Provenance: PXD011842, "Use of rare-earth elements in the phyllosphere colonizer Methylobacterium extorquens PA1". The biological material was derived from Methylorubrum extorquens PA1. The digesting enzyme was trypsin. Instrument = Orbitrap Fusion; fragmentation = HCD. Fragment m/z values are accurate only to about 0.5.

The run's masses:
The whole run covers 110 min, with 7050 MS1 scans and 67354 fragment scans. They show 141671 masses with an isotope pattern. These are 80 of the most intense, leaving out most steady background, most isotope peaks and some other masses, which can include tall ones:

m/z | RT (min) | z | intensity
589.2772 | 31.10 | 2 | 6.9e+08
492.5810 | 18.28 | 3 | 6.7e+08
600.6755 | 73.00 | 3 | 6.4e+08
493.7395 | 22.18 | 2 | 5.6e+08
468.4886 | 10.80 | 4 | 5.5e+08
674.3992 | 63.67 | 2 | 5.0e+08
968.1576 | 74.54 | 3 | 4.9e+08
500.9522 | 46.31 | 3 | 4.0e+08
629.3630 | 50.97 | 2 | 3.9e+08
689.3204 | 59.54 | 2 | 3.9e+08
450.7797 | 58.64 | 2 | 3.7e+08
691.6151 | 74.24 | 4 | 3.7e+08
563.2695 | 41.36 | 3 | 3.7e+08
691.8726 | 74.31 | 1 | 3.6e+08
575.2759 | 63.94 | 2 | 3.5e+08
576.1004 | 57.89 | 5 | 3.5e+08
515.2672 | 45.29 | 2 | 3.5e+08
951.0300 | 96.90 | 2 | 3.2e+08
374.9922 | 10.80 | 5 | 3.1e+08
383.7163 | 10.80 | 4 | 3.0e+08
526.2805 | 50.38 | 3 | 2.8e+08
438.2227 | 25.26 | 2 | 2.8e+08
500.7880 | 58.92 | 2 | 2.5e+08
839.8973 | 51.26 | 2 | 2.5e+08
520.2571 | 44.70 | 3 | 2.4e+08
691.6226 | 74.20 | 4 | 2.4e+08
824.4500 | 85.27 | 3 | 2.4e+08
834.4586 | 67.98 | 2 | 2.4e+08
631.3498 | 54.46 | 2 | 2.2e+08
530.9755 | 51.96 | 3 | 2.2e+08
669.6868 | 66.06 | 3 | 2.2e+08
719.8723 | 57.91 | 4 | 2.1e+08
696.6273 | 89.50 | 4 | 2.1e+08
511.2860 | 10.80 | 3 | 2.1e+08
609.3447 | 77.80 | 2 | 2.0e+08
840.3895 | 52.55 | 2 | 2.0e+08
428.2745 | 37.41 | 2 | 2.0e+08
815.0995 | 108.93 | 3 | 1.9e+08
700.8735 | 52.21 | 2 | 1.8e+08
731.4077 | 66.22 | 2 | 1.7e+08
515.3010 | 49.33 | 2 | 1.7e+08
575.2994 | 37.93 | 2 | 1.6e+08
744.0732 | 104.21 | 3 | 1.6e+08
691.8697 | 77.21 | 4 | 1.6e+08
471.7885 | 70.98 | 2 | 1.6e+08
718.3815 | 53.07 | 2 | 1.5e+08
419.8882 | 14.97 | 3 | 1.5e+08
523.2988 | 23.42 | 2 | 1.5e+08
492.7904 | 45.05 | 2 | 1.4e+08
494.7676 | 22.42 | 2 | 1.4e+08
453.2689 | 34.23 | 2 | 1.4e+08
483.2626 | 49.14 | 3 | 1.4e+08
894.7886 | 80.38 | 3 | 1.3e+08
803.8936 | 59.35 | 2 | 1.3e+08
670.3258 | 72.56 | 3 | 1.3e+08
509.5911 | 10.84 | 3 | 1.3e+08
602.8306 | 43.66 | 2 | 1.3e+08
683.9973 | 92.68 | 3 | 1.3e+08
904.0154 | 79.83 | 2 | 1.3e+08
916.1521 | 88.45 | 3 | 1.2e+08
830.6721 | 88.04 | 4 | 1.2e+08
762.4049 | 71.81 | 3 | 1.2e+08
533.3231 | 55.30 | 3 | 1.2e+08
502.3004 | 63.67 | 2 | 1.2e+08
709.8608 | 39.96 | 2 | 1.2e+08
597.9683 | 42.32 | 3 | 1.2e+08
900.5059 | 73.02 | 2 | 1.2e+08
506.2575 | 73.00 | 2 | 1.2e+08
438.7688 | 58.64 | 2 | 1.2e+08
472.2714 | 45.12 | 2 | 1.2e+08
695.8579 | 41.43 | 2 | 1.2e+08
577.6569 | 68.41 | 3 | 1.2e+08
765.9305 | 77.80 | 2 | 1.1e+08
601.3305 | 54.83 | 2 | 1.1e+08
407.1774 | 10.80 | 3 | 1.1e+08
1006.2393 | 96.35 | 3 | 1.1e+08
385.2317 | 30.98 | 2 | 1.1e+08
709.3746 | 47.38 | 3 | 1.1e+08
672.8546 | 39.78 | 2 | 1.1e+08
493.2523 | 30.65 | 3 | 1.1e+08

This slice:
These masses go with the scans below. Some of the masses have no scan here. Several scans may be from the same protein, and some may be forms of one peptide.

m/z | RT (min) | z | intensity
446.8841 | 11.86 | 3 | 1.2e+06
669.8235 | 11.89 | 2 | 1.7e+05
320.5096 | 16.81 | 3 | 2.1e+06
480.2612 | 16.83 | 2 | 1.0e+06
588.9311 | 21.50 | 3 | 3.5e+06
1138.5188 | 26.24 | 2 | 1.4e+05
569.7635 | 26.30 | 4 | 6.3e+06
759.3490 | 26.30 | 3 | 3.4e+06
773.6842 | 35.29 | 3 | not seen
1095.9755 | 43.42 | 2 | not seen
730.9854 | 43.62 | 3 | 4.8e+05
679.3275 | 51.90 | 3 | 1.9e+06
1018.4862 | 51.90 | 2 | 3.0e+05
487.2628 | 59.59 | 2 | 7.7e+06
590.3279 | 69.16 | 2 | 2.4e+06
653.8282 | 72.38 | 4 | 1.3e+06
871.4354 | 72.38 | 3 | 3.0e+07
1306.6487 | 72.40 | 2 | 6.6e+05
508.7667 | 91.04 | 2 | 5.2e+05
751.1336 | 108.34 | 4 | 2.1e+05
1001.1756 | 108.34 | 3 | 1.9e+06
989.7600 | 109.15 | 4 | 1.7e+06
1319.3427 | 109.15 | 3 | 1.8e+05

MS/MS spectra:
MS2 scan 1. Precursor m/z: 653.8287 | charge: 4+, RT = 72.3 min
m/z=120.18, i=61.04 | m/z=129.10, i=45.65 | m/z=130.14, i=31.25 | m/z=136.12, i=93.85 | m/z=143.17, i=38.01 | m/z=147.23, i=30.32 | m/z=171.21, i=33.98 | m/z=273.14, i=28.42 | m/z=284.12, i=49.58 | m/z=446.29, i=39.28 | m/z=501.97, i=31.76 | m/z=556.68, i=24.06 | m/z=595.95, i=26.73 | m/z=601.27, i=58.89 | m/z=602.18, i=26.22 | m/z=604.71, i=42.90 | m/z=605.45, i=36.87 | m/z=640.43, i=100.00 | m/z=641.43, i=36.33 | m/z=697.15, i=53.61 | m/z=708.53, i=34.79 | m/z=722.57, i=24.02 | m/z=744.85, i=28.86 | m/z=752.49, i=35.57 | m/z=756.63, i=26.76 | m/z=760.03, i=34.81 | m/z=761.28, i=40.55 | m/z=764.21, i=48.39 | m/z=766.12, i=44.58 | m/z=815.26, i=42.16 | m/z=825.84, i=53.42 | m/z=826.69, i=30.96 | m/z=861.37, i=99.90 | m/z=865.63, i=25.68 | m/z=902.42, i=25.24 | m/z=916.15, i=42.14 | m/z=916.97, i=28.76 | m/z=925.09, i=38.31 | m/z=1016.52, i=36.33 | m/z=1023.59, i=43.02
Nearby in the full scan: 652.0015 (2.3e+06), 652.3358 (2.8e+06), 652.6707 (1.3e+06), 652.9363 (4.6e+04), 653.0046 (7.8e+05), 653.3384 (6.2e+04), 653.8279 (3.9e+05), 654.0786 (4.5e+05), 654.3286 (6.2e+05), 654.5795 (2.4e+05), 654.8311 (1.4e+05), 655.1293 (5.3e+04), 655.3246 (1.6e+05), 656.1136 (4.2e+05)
Ranking:
1) VAFPADYQAEQLAGKDAEFDVTVK 99%
Fragment ions:
Imm-F	120.18
y1-H2O	129.10
Imm-Y	136.12
a2	143.17
y1	147.23
b2	171.21
y4	446.29
b6	601.27
b6 isotope	602.18
y12^2	640.43
y13^2	697.15
y6	708.53
b14-H2O^2	722.57
y14^2	761.28
b7	764.21
y15^2	825.84
y16^2	861.37
y17^2	925.09
y9	1023.59

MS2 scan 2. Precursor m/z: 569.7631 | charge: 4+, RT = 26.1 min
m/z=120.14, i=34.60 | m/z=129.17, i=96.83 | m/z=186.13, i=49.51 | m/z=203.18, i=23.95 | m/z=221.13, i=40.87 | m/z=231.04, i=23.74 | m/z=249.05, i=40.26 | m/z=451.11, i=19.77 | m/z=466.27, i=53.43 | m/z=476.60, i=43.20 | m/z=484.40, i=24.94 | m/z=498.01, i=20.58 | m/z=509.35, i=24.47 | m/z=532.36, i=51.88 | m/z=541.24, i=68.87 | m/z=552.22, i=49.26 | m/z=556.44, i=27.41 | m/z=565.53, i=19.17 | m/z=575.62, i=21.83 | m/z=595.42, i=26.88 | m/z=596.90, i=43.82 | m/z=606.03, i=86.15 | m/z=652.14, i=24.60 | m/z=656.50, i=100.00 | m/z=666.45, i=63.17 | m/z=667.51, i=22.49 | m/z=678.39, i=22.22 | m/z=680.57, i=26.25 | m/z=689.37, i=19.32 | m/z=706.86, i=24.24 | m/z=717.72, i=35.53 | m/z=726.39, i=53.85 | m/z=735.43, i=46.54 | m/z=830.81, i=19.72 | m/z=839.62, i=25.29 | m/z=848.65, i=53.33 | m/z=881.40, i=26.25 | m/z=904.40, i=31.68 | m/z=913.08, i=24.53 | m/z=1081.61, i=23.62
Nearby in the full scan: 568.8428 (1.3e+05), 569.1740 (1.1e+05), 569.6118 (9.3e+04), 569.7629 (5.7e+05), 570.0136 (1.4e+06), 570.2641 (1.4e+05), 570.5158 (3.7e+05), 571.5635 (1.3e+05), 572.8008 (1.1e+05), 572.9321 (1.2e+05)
Ranking:
1) GKTFEDEGTTEEASQAEYRK 99%
Fragment ions:
Imm-F	120.14
y1-H2O	129.17
b2	186.13
y3	466.27
y9^2	541.24
precursor-H2O^4	565.53
y4	595.42
y10^2	606.03
y11^2	656.50
y5	666.45
y5 isotope	667.51
b6	678.39
b13-H2O^2	689.37
y12^2	706.86
y13^2	735.43
y7	881.40
y16-H2O^2	913.08
y9	1081.61

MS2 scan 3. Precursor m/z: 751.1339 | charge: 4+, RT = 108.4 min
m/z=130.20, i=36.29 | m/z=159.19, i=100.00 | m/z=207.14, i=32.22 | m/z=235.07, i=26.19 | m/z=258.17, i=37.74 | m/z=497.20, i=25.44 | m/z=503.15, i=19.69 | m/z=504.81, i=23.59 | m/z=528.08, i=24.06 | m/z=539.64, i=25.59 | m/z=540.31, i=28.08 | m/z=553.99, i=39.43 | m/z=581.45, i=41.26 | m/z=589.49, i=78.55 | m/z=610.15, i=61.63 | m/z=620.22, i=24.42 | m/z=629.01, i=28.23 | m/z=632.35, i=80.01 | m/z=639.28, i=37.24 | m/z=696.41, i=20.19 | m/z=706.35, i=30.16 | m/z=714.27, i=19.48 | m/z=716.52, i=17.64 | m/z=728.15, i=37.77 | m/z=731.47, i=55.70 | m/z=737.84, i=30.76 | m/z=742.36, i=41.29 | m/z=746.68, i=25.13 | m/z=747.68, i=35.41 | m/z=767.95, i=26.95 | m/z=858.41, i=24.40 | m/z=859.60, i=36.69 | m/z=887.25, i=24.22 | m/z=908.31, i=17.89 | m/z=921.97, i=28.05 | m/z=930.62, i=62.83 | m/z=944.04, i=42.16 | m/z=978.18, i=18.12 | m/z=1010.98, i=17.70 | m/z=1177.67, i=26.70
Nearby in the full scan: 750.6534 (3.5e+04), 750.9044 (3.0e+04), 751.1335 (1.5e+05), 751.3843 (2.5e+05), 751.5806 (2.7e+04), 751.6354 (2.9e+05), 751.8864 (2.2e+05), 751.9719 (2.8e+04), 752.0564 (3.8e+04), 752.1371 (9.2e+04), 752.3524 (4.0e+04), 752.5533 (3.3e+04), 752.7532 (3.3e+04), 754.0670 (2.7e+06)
Ranking:
1) YAFDLPPSLVHQEFAAVWAQVEQDLK 90%
Fragment ions:
Imm-W	159.19
a2	207.14
b2	235.07
b4	497.20
y4	503.15
b5	610.15
y5	632.35
y6-NH3	714.27
y6	731.47
precursor-H2O^4	746.68
b15^2	858.41
y7	859.60
y8	930.62

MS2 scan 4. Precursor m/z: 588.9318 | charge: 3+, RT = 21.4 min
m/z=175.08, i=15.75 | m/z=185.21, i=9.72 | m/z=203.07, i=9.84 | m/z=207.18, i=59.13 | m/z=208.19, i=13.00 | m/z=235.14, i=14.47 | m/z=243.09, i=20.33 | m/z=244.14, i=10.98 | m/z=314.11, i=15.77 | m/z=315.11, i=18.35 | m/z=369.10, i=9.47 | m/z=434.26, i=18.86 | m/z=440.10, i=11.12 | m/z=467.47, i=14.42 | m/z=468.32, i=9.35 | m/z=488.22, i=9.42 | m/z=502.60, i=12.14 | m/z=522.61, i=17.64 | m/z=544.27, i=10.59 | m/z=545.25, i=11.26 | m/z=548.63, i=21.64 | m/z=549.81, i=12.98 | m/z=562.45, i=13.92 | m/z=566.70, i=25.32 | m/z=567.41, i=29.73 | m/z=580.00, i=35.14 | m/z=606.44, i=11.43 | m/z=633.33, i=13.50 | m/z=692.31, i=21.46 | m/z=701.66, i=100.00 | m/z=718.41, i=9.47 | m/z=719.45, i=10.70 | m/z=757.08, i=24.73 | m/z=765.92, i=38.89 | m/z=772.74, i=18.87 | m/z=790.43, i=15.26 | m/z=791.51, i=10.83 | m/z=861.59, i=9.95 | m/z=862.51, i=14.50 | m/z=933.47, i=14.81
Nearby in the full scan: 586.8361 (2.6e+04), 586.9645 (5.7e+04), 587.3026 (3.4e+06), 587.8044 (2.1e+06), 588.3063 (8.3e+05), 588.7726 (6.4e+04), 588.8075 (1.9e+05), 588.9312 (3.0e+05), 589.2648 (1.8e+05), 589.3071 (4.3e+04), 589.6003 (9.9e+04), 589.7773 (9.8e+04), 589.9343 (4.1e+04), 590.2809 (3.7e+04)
Ranking:
1) SFEPREEGAEAQSGDR 90%
Fragment ions:
y1	175.08
a2	207.18
b2	235.14
y4	434.26
b9^2	502.60
y5-H2O	544.27
y5-NH3	545.25
b10^2	566.70
y6	633.33
y13^2	701.66
a6	718.41
y14^2	765.92

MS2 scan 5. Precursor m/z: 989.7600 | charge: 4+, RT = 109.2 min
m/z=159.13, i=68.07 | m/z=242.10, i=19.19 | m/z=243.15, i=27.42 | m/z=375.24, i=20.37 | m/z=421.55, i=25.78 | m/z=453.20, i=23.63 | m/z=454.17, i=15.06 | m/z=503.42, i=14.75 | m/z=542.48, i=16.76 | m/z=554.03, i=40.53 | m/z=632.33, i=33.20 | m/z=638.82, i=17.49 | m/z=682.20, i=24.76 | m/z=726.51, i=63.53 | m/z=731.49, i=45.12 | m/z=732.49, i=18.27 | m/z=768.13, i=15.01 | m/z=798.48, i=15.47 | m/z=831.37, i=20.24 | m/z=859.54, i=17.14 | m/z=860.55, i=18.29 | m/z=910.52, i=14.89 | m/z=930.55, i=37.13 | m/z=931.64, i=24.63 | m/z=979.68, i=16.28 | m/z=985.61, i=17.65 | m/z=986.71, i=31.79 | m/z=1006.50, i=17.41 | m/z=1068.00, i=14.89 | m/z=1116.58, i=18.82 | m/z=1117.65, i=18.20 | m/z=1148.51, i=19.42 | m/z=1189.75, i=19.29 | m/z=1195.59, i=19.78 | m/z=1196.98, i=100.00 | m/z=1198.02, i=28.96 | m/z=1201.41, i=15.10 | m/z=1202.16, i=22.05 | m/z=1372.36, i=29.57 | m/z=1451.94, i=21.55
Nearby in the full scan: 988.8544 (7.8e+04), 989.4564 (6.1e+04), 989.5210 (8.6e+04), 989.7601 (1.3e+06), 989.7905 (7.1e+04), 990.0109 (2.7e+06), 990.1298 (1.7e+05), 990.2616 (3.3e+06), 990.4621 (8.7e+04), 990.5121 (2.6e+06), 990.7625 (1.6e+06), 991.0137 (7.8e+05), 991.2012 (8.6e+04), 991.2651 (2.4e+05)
Against scan 3, this peptide measures about 954.50 Da heavier. Shared peaks include that scan's y4, y5, y6, y7 and y8. Moved by the same mass: that scan's b2 to 1189.75 (b11 here).
Ranking:
1) ELLDALDGKYAFDLPPSLVHQEFAAVWAQVEQDLK 90%
Fragment ions:
Imm-W	159.13
b2	243.15
y3	375.24
b4-H2O	453.20
y4	503.42
y5	632.33
b13^2	726.51
y6	731.49
y6 isotope	732.49
y21^3	798.48
b15^2	831.37
y7	859.54
y8	930.55
y8 isotope	931.64
precursor-H2O^4	985.61
y9	1116.58
y20^2	1148.51
b11	1189.75
y21^2	1196.98

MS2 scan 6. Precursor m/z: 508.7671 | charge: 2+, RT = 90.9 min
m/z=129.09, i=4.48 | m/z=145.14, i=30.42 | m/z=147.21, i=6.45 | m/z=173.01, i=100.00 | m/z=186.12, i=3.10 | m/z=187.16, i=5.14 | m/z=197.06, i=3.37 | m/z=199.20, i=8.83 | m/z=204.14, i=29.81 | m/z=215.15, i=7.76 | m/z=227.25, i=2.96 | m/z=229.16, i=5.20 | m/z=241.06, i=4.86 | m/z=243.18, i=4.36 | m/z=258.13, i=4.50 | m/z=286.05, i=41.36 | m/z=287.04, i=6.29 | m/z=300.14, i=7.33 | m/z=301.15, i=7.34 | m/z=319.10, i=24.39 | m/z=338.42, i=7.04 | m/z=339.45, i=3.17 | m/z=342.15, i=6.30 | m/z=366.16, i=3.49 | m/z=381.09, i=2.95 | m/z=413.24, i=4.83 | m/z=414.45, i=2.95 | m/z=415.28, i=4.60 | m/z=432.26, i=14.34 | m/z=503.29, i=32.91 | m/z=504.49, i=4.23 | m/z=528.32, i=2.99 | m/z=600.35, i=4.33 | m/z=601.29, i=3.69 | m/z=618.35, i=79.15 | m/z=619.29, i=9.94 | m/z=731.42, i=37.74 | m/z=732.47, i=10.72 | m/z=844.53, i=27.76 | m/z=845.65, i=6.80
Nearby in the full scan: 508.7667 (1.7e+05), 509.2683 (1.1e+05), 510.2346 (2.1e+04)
Ranking:
1) [+43.0058]-ELLDALDGK 90%
Fragment ions:
y1-H2O	129.09
a1	145.14
y1	147.21
b1	173.01
y2-H2O	186.12
y2-NH3	187.16
y2	204.14
a2	258.13
b2	286.05
y3-H2O	301.15
y3	319.10
y4-NH3	415.28
y4	432.26
y5	503.29
y6-H2O	600.35
y6	618.35
y6 isotope	619.29
y7	731.42
y7 isotope	732.47
y8	844.53
y8 isotope	845.65

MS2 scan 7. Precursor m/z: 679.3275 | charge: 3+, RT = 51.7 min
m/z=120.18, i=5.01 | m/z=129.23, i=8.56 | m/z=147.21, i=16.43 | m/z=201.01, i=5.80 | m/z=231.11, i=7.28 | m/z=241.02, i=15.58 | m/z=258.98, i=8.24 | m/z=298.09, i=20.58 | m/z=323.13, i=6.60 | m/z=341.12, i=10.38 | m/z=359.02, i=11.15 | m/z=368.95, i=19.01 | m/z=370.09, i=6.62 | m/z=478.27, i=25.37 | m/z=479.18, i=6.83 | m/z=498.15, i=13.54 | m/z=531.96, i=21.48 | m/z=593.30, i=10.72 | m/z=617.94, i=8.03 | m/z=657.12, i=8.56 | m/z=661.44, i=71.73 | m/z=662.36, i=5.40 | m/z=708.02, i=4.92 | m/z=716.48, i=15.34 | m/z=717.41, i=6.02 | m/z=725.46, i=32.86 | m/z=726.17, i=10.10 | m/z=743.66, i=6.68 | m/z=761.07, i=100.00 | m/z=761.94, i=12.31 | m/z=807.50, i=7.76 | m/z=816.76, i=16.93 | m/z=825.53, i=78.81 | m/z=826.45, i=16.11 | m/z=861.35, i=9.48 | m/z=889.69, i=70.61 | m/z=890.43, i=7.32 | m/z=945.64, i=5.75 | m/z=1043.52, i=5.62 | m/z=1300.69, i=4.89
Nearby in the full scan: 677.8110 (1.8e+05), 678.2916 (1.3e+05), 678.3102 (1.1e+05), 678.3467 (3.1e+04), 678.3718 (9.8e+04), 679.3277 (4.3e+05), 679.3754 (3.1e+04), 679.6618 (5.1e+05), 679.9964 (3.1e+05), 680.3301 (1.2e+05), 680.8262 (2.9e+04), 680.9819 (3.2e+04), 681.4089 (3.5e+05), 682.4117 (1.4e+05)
Ranking:
1) EEGAEAQSGDRVTIDFVGR 99%
Fragment ions:
Imm-F	120.18
a2	231.11
b2-H2O	241.02
b2	258.98
b3-H2O	298.09
a4	359.02
y4	478.27
y4 isotope	479.18
b5-H2O	498.15
y9^2	531.96
y5	593.30
y11^2	617.94
y12^2	661.44
y13-H2O^2	716.48
y13^2	725.46
y14^2	761.07
y7	807.50
y15-H2O^2 or y15-NH3^2	816.76
y15^2	825.53
y16^2	861.35
y17^2	889.69

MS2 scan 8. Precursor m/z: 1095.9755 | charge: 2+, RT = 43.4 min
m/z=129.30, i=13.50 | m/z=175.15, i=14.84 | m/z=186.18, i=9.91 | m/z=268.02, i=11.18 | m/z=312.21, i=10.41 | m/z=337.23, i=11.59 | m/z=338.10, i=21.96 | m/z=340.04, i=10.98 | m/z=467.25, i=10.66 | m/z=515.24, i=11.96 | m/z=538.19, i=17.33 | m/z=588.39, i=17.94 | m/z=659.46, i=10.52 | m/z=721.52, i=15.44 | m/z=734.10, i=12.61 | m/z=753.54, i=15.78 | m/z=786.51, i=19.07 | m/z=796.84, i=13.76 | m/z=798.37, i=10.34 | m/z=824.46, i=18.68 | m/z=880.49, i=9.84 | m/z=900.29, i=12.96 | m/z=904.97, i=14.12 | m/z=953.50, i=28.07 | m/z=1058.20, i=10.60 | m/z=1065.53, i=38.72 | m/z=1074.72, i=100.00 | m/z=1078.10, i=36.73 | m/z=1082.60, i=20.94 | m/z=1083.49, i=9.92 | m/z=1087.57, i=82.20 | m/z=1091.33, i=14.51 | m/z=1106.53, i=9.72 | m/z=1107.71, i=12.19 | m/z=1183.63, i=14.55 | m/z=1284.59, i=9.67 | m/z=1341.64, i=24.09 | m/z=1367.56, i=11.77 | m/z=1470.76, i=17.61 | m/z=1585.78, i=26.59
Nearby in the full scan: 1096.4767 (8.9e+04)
Ranking:
1) [+43.0058]-GKTFEDEGTTEEASQAEYR 60%
2) GK[+43.0058]TFEDEGTTEEASQAEYR 5%
Fragment ions (best match):
y1	175.15
b3-H2O	312.21
y3	467.25
b5-H2O	588.39
b6	721.52
y6	753.54
y7	824.46
y8	953.50
y9-NH3	1065.53
y9	1082.60
y9 isotope	1083.49
y10	1183.63
y11	1284.59
y12	1341.64
b12	1367.56
y13	1470.76
y14	1585.78

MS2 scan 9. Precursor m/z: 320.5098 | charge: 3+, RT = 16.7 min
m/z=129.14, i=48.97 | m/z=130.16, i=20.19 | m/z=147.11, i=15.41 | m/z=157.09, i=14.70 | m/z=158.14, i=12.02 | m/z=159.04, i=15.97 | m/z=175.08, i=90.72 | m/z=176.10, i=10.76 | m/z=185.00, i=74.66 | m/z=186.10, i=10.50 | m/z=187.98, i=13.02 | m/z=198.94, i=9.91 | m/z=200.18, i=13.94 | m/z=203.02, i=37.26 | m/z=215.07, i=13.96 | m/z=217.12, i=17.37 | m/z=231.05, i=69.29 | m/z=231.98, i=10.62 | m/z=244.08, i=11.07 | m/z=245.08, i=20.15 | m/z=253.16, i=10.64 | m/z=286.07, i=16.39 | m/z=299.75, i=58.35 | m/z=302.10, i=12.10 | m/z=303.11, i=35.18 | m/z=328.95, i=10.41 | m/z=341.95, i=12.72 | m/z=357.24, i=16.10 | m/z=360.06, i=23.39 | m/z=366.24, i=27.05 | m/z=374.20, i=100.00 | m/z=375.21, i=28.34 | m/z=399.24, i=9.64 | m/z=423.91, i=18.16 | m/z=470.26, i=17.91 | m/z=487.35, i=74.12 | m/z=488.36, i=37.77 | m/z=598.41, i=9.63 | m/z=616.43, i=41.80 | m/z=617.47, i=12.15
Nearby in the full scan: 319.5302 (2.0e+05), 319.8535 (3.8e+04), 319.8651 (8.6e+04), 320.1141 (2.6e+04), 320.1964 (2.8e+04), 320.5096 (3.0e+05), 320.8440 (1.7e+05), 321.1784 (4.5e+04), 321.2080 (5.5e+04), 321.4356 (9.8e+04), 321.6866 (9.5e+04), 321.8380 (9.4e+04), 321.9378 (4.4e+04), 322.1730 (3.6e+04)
Ranking:
1) IDDELAKR 99%
Fragment ions:
y1-H2O	157.09
y1	175.08
y4^2	244.08
y2	303.11
y3-NH3 or y6-H2O^2	357.24
y6^2	366.24
y3	374.20
y3 isotope	375.21
y7^2	423.91
y4-NH3	470.26
y4	487.35
y5	616.43
y5 isotope	617.47

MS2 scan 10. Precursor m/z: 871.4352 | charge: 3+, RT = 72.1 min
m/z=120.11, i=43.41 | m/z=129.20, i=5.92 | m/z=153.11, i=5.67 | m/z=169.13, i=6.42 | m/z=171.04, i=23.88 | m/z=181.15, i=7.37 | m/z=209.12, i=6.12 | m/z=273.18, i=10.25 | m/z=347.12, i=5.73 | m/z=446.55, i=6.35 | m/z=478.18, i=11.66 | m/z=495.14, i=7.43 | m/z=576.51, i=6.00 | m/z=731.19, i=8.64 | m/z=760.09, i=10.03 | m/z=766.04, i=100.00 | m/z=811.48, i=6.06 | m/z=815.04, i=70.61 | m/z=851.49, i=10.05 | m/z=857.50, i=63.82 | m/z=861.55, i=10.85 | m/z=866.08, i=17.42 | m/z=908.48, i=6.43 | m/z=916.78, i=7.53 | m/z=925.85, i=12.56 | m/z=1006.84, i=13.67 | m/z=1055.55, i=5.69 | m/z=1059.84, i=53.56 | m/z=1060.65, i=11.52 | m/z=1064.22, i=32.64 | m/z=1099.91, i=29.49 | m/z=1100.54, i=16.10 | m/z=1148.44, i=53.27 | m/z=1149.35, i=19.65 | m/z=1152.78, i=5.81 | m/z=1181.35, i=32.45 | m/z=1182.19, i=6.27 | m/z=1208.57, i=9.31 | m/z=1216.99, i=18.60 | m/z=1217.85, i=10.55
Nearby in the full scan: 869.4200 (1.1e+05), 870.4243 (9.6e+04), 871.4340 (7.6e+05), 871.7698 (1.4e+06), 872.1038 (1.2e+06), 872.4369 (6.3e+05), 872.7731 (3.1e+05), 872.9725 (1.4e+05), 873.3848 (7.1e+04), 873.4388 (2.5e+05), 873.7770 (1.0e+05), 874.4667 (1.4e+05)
Ranking:
1) VAFPADYQAEQLAGKDAEFDVTVK 90%
Fragment ions:
Imm-F	120.11
y1-H2O	129.20
b2-H2O	153.11
b2	171.04
y3	347.12
y10^2	576.51
b14^2	731.19
y21-H2O^3 or y21-NH3^3	760.09
y21^3	766.04
y22^3	815.04
y8	908.48
y18^2	1006.84
y19^2	1064.22
y20^2	1099.91
y21^2	1148.44
y11	1208.57

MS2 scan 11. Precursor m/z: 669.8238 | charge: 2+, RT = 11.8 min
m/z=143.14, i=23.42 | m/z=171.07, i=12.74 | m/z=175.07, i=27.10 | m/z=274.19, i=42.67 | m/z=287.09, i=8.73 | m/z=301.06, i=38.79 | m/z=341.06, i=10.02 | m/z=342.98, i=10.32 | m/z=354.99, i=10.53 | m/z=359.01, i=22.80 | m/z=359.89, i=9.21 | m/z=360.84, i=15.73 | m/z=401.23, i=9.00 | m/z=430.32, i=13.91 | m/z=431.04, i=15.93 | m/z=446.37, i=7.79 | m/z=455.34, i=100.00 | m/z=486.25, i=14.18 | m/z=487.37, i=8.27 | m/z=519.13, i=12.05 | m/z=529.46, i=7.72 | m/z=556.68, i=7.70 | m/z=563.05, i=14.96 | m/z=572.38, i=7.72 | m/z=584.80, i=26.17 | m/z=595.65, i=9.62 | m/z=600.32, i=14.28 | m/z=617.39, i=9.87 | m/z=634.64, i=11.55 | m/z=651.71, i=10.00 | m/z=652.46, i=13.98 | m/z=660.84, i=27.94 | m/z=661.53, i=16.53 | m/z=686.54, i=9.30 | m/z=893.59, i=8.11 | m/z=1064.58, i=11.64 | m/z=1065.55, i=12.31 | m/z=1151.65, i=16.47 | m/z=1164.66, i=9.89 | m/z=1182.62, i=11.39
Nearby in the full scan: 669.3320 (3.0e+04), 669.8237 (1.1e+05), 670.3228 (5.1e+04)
Ranking:
1) AVGSDYEAQSRR 99%
Fragment ions:
a2	143.14
b2	171.07
y1	175.07
a4	287.09
y3-NH3	401.23
b5	430.32
y7-H2O^2	446.37
y7^2	455.34
y4-NH3	529.46
y9^2	556.68
y10^2	584.80
y5-NH3	600.32
y5	617.39
y11^2	634.64
precursor-H2O^2	660.84
b11	1164.66

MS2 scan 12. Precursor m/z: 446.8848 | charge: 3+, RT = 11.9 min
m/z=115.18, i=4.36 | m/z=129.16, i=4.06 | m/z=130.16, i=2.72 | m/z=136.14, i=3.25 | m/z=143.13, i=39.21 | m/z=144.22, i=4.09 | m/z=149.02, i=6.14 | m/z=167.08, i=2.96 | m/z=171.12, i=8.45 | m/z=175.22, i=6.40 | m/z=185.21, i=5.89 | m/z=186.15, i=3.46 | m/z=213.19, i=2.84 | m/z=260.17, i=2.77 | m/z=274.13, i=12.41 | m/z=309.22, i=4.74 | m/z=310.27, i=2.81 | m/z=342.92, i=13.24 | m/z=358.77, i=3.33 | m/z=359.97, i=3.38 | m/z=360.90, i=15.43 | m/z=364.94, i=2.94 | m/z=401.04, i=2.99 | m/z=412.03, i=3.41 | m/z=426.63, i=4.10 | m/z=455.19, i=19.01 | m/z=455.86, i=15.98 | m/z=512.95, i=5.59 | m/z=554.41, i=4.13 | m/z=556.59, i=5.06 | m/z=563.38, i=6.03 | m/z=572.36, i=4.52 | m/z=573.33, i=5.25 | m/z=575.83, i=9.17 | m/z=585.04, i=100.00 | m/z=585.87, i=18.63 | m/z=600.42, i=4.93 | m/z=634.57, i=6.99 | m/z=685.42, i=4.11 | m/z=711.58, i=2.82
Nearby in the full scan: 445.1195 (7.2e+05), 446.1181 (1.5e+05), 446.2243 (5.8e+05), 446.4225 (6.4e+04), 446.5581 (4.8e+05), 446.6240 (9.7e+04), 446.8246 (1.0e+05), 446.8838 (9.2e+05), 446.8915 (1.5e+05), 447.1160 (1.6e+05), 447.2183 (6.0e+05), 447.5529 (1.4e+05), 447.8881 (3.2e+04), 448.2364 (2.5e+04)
Same neutral mass as scan 11, at another charge and at about the same time. The peaks in common include that scan's b2, y1, y7^2 and y10^2.
Ranking:
1) AVGSDYEAQSRR 99%
Fragment ions:
Imm-Y	136.14
a2	143.13
b2	171.12
y1	175.22
y4^2	274.13
y7^2	455.19
y8^2	512.95
y10-H2O^2	575.83
y10^2	585.04

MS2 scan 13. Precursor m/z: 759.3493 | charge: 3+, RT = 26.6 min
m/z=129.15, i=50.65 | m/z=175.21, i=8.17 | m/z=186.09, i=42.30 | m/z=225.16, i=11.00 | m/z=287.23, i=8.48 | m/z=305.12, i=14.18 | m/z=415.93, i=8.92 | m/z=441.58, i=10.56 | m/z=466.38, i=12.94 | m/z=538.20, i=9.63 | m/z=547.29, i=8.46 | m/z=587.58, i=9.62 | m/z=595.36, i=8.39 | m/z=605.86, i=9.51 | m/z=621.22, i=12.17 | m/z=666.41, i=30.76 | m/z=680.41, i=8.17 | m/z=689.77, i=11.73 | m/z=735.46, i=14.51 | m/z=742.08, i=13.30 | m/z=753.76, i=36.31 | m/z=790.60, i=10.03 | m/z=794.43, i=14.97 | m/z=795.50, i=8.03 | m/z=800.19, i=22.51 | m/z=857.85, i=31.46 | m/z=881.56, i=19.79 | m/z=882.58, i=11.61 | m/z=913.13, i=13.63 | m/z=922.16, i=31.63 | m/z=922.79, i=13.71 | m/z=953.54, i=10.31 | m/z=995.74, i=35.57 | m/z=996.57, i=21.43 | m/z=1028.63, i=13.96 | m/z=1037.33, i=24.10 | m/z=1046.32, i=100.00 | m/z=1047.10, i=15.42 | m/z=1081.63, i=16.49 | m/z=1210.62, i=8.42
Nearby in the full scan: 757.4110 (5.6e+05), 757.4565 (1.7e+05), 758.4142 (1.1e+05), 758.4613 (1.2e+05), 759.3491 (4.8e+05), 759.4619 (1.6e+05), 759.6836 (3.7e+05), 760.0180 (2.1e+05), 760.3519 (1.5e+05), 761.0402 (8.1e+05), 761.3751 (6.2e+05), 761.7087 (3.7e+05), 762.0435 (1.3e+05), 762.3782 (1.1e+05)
Same neutral mass as scan 2, in a different charge state and at about the same time. The peaks in common include scan 2's b2, y3, y4, y5, y7, y9, y10^2 and y13^2.
Ranking:
1) GKTFEDEGTTEEASQAEYRK 99%
Fragment ions:
y1-H2O	129.15
b2	186.09
b3	287.23
y7^2	441.58
y3	466.38
y4	595.36
y10^2	605.86
y5	666.41
y13^2	735.46
b14^2	742.08
precursor-H2O^3	753.76
y6	794.43
y6 isotope	795.50
y14^2	800.19
y15^2	857.85
y7	881.56
y7 isotope	882.58
y16-H2O^2	913.13
y16^2	922.16
y17^2	995.74
y18^2	1046.32
y9	1081.63
y10	1210.62

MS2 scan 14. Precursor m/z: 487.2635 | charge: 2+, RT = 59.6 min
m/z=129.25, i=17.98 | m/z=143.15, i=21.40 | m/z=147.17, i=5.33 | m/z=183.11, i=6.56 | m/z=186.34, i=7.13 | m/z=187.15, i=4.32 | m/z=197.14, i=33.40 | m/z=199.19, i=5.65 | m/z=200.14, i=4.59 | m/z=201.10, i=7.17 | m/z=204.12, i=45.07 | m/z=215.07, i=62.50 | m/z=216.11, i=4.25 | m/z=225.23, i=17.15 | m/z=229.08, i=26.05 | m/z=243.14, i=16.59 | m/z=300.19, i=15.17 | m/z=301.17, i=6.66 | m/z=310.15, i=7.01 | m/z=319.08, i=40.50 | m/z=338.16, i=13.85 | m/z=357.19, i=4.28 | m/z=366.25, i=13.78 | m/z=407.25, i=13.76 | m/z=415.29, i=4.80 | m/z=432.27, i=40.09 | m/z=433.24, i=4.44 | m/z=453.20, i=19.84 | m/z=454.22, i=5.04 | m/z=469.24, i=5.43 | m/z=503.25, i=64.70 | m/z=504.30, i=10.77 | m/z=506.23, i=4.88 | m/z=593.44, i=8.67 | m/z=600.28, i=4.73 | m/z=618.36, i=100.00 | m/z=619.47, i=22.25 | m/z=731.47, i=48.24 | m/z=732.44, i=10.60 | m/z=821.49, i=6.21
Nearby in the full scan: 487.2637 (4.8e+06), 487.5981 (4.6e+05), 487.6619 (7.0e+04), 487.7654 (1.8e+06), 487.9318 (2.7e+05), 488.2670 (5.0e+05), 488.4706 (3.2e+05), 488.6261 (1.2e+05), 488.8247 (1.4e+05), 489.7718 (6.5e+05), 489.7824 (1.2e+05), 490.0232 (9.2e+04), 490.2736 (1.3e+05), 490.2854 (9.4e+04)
Relative to scan 6, the neutral mass is about 43.01 Da lighter. The peaks in common include that scan's y1, y2, y3, y4, y5, y6 and y7. Shifted by that mass: that scan's b2 to 243.14.
Ranking:
1) ELLDALDGK 99%
Fragment ions:
y1	147.17
y2	204.12
a2	215.07
b2-H2O	225.23
b2	243.14
y3	319.08
b3-H2O	338.16
y7-H2O^2	357.19
y7^2	366.25
y4-NH3	415.29
y4	432.27
y4 isotope	433.24
b4-H2O	453.20
b4-H2O isotope	454.22
y5	503.25
y5 isotope	504.30
y6-H2O	600.28
y6	618.36
y6 isotope	619.47
y7	731.47
y7 isotope	732.44

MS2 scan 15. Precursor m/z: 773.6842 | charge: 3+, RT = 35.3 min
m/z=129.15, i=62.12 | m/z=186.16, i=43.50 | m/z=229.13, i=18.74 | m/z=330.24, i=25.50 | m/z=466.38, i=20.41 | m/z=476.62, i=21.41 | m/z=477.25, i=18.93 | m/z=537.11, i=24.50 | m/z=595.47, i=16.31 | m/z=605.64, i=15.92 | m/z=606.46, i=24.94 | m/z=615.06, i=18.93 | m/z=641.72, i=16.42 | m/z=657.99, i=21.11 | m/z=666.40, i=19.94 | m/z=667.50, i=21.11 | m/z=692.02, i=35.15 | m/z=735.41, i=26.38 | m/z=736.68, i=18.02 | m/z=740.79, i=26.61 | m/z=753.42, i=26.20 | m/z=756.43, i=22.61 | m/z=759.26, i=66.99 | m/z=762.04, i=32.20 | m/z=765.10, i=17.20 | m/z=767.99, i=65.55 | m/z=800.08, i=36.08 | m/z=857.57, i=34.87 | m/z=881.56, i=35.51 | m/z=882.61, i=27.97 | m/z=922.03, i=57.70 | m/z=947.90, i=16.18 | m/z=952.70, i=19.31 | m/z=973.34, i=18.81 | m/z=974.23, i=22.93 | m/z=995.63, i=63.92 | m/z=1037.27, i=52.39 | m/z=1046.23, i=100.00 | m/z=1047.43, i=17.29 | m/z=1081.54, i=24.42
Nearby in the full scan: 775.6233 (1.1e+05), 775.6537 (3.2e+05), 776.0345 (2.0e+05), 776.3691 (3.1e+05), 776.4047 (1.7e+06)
Relative to scan 13, this peptide measures about 43.00 Da heavier. Shared peaks include that scan's y7, y9, y13^2, y14^2, y15^2, y16^2, y17^2 and y18^2. Moved by the same mass: scan 13's b2 to 229.13, b3 to 330.24.
Ranking:
1) [+43.0058]-GKTFEDEGTTEEASQAEYRK 75%
2) GK[+43.0058]TFEDEGTTEEASQAEYRK 5%
Fragment ions (best match):
y1-H2O	129.15
b2	229.13
b3	330.24
y3	466.38
b4	477.25
y4	595.47
y16^3	615.06
y5	666.40
y13^2	735.41
y19^3	740.79
precursor-H2O^3	767.99
y14^2	800.08
y15^2	857.57
y7	881.56
y16^2	922.03
y8	952.70
y17^2	995.63
y18^2	1046.23
y9	1081.54

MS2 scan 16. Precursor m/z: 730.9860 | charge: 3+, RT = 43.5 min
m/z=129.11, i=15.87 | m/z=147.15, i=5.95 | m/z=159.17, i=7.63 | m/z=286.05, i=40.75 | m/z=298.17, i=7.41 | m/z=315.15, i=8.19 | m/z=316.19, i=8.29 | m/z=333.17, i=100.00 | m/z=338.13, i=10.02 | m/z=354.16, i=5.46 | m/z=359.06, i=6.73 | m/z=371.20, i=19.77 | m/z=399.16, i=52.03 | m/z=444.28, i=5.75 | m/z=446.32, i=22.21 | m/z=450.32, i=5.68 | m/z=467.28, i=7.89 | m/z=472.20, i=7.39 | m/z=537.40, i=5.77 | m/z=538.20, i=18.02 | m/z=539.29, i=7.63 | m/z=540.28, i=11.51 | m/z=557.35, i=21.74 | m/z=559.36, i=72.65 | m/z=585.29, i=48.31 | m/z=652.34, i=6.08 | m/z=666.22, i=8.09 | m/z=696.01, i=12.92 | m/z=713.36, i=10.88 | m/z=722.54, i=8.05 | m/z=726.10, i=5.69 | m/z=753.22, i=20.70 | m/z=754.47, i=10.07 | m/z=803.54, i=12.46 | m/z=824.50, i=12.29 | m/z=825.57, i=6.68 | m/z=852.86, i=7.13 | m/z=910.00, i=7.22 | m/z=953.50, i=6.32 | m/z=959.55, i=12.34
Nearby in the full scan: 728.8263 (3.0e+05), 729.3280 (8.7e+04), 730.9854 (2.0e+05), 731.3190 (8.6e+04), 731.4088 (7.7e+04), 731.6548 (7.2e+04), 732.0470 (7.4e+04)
Ranking: no peptide assigned

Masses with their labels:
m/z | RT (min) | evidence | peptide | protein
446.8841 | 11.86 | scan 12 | AVGSDYEAQSRR | tig
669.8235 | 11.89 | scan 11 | AVGSDYEAQSRR | tig
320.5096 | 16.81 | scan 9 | IDDELAKR | tig
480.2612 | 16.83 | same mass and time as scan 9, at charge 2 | IDDELAKR | tig
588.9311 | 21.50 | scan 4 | SFEPREEGAEAQSGDR | tig
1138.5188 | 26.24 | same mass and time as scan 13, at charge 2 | GKTFEDEGTTEEASQAEYRK | tig
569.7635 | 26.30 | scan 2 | GKTFEDEGTTEEASQAEYRK | tig
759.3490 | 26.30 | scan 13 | GKTFEDEGTTEEASQAEYRK | tig
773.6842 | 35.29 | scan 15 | [+43.0058]-GKTFEDEGTTEEASQAEYRK (site uncertain) | tig
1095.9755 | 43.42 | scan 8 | [+43.0058]-GKTFEDEGTTEEASQAEYR (uncertain) | tig, if the peptide is right
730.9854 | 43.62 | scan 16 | not assigned | -
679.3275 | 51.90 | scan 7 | EEGAEAQSGDRVTIDFVGR | tig
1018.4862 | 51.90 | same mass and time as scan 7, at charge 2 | EEGAEAQSGDRVTIDFVGR | tig
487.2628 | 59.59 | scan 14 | ELLDALDGK | tig
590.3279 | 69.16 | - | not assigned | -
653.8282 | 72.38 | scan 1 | VAFPADYQAEQLAGKDAEFDVTVK | tig
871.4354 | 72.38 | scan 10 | VAFPADYQAEQLAGKDAEFDVTVK | tig
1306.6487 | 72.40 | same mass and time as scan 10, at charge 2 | VAFPADYQAEQLAGKDAEFDVTVK | tig
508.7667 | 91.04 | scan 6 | [+43.0058]-ELLDALDGK | tig
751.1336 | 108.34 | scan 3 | YAFDLPPSLVHQEFAAVWAQVEQDLK | tig
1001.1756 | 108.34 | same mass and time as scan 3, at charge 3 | YAFDLPPSLVHQEFAAVWAQVEQDLK | tig
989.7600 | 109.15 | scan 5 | ELLDALDGKYAFDLPPSLVHQEFAAVWAQVEQDLK | tig
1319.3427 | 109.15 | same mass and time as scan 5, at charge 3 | ELLDALDGKYAFDLPPSLVHQEFAAVWAQVEQDLK | tig

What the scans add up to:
- Scans 1, 2, 3, 4, 5, 6, 7, 9, 10, 11, 12, 13, 14 and 15: 9 peptides of Trigger factor (tig, A9W5F4, Methylorubrum extorquens). These scans cover residues 160-183, 227-250, 260-267, 283-294, 299-333 and 336-355 of its 478 residues. Scan 8 may belong here too.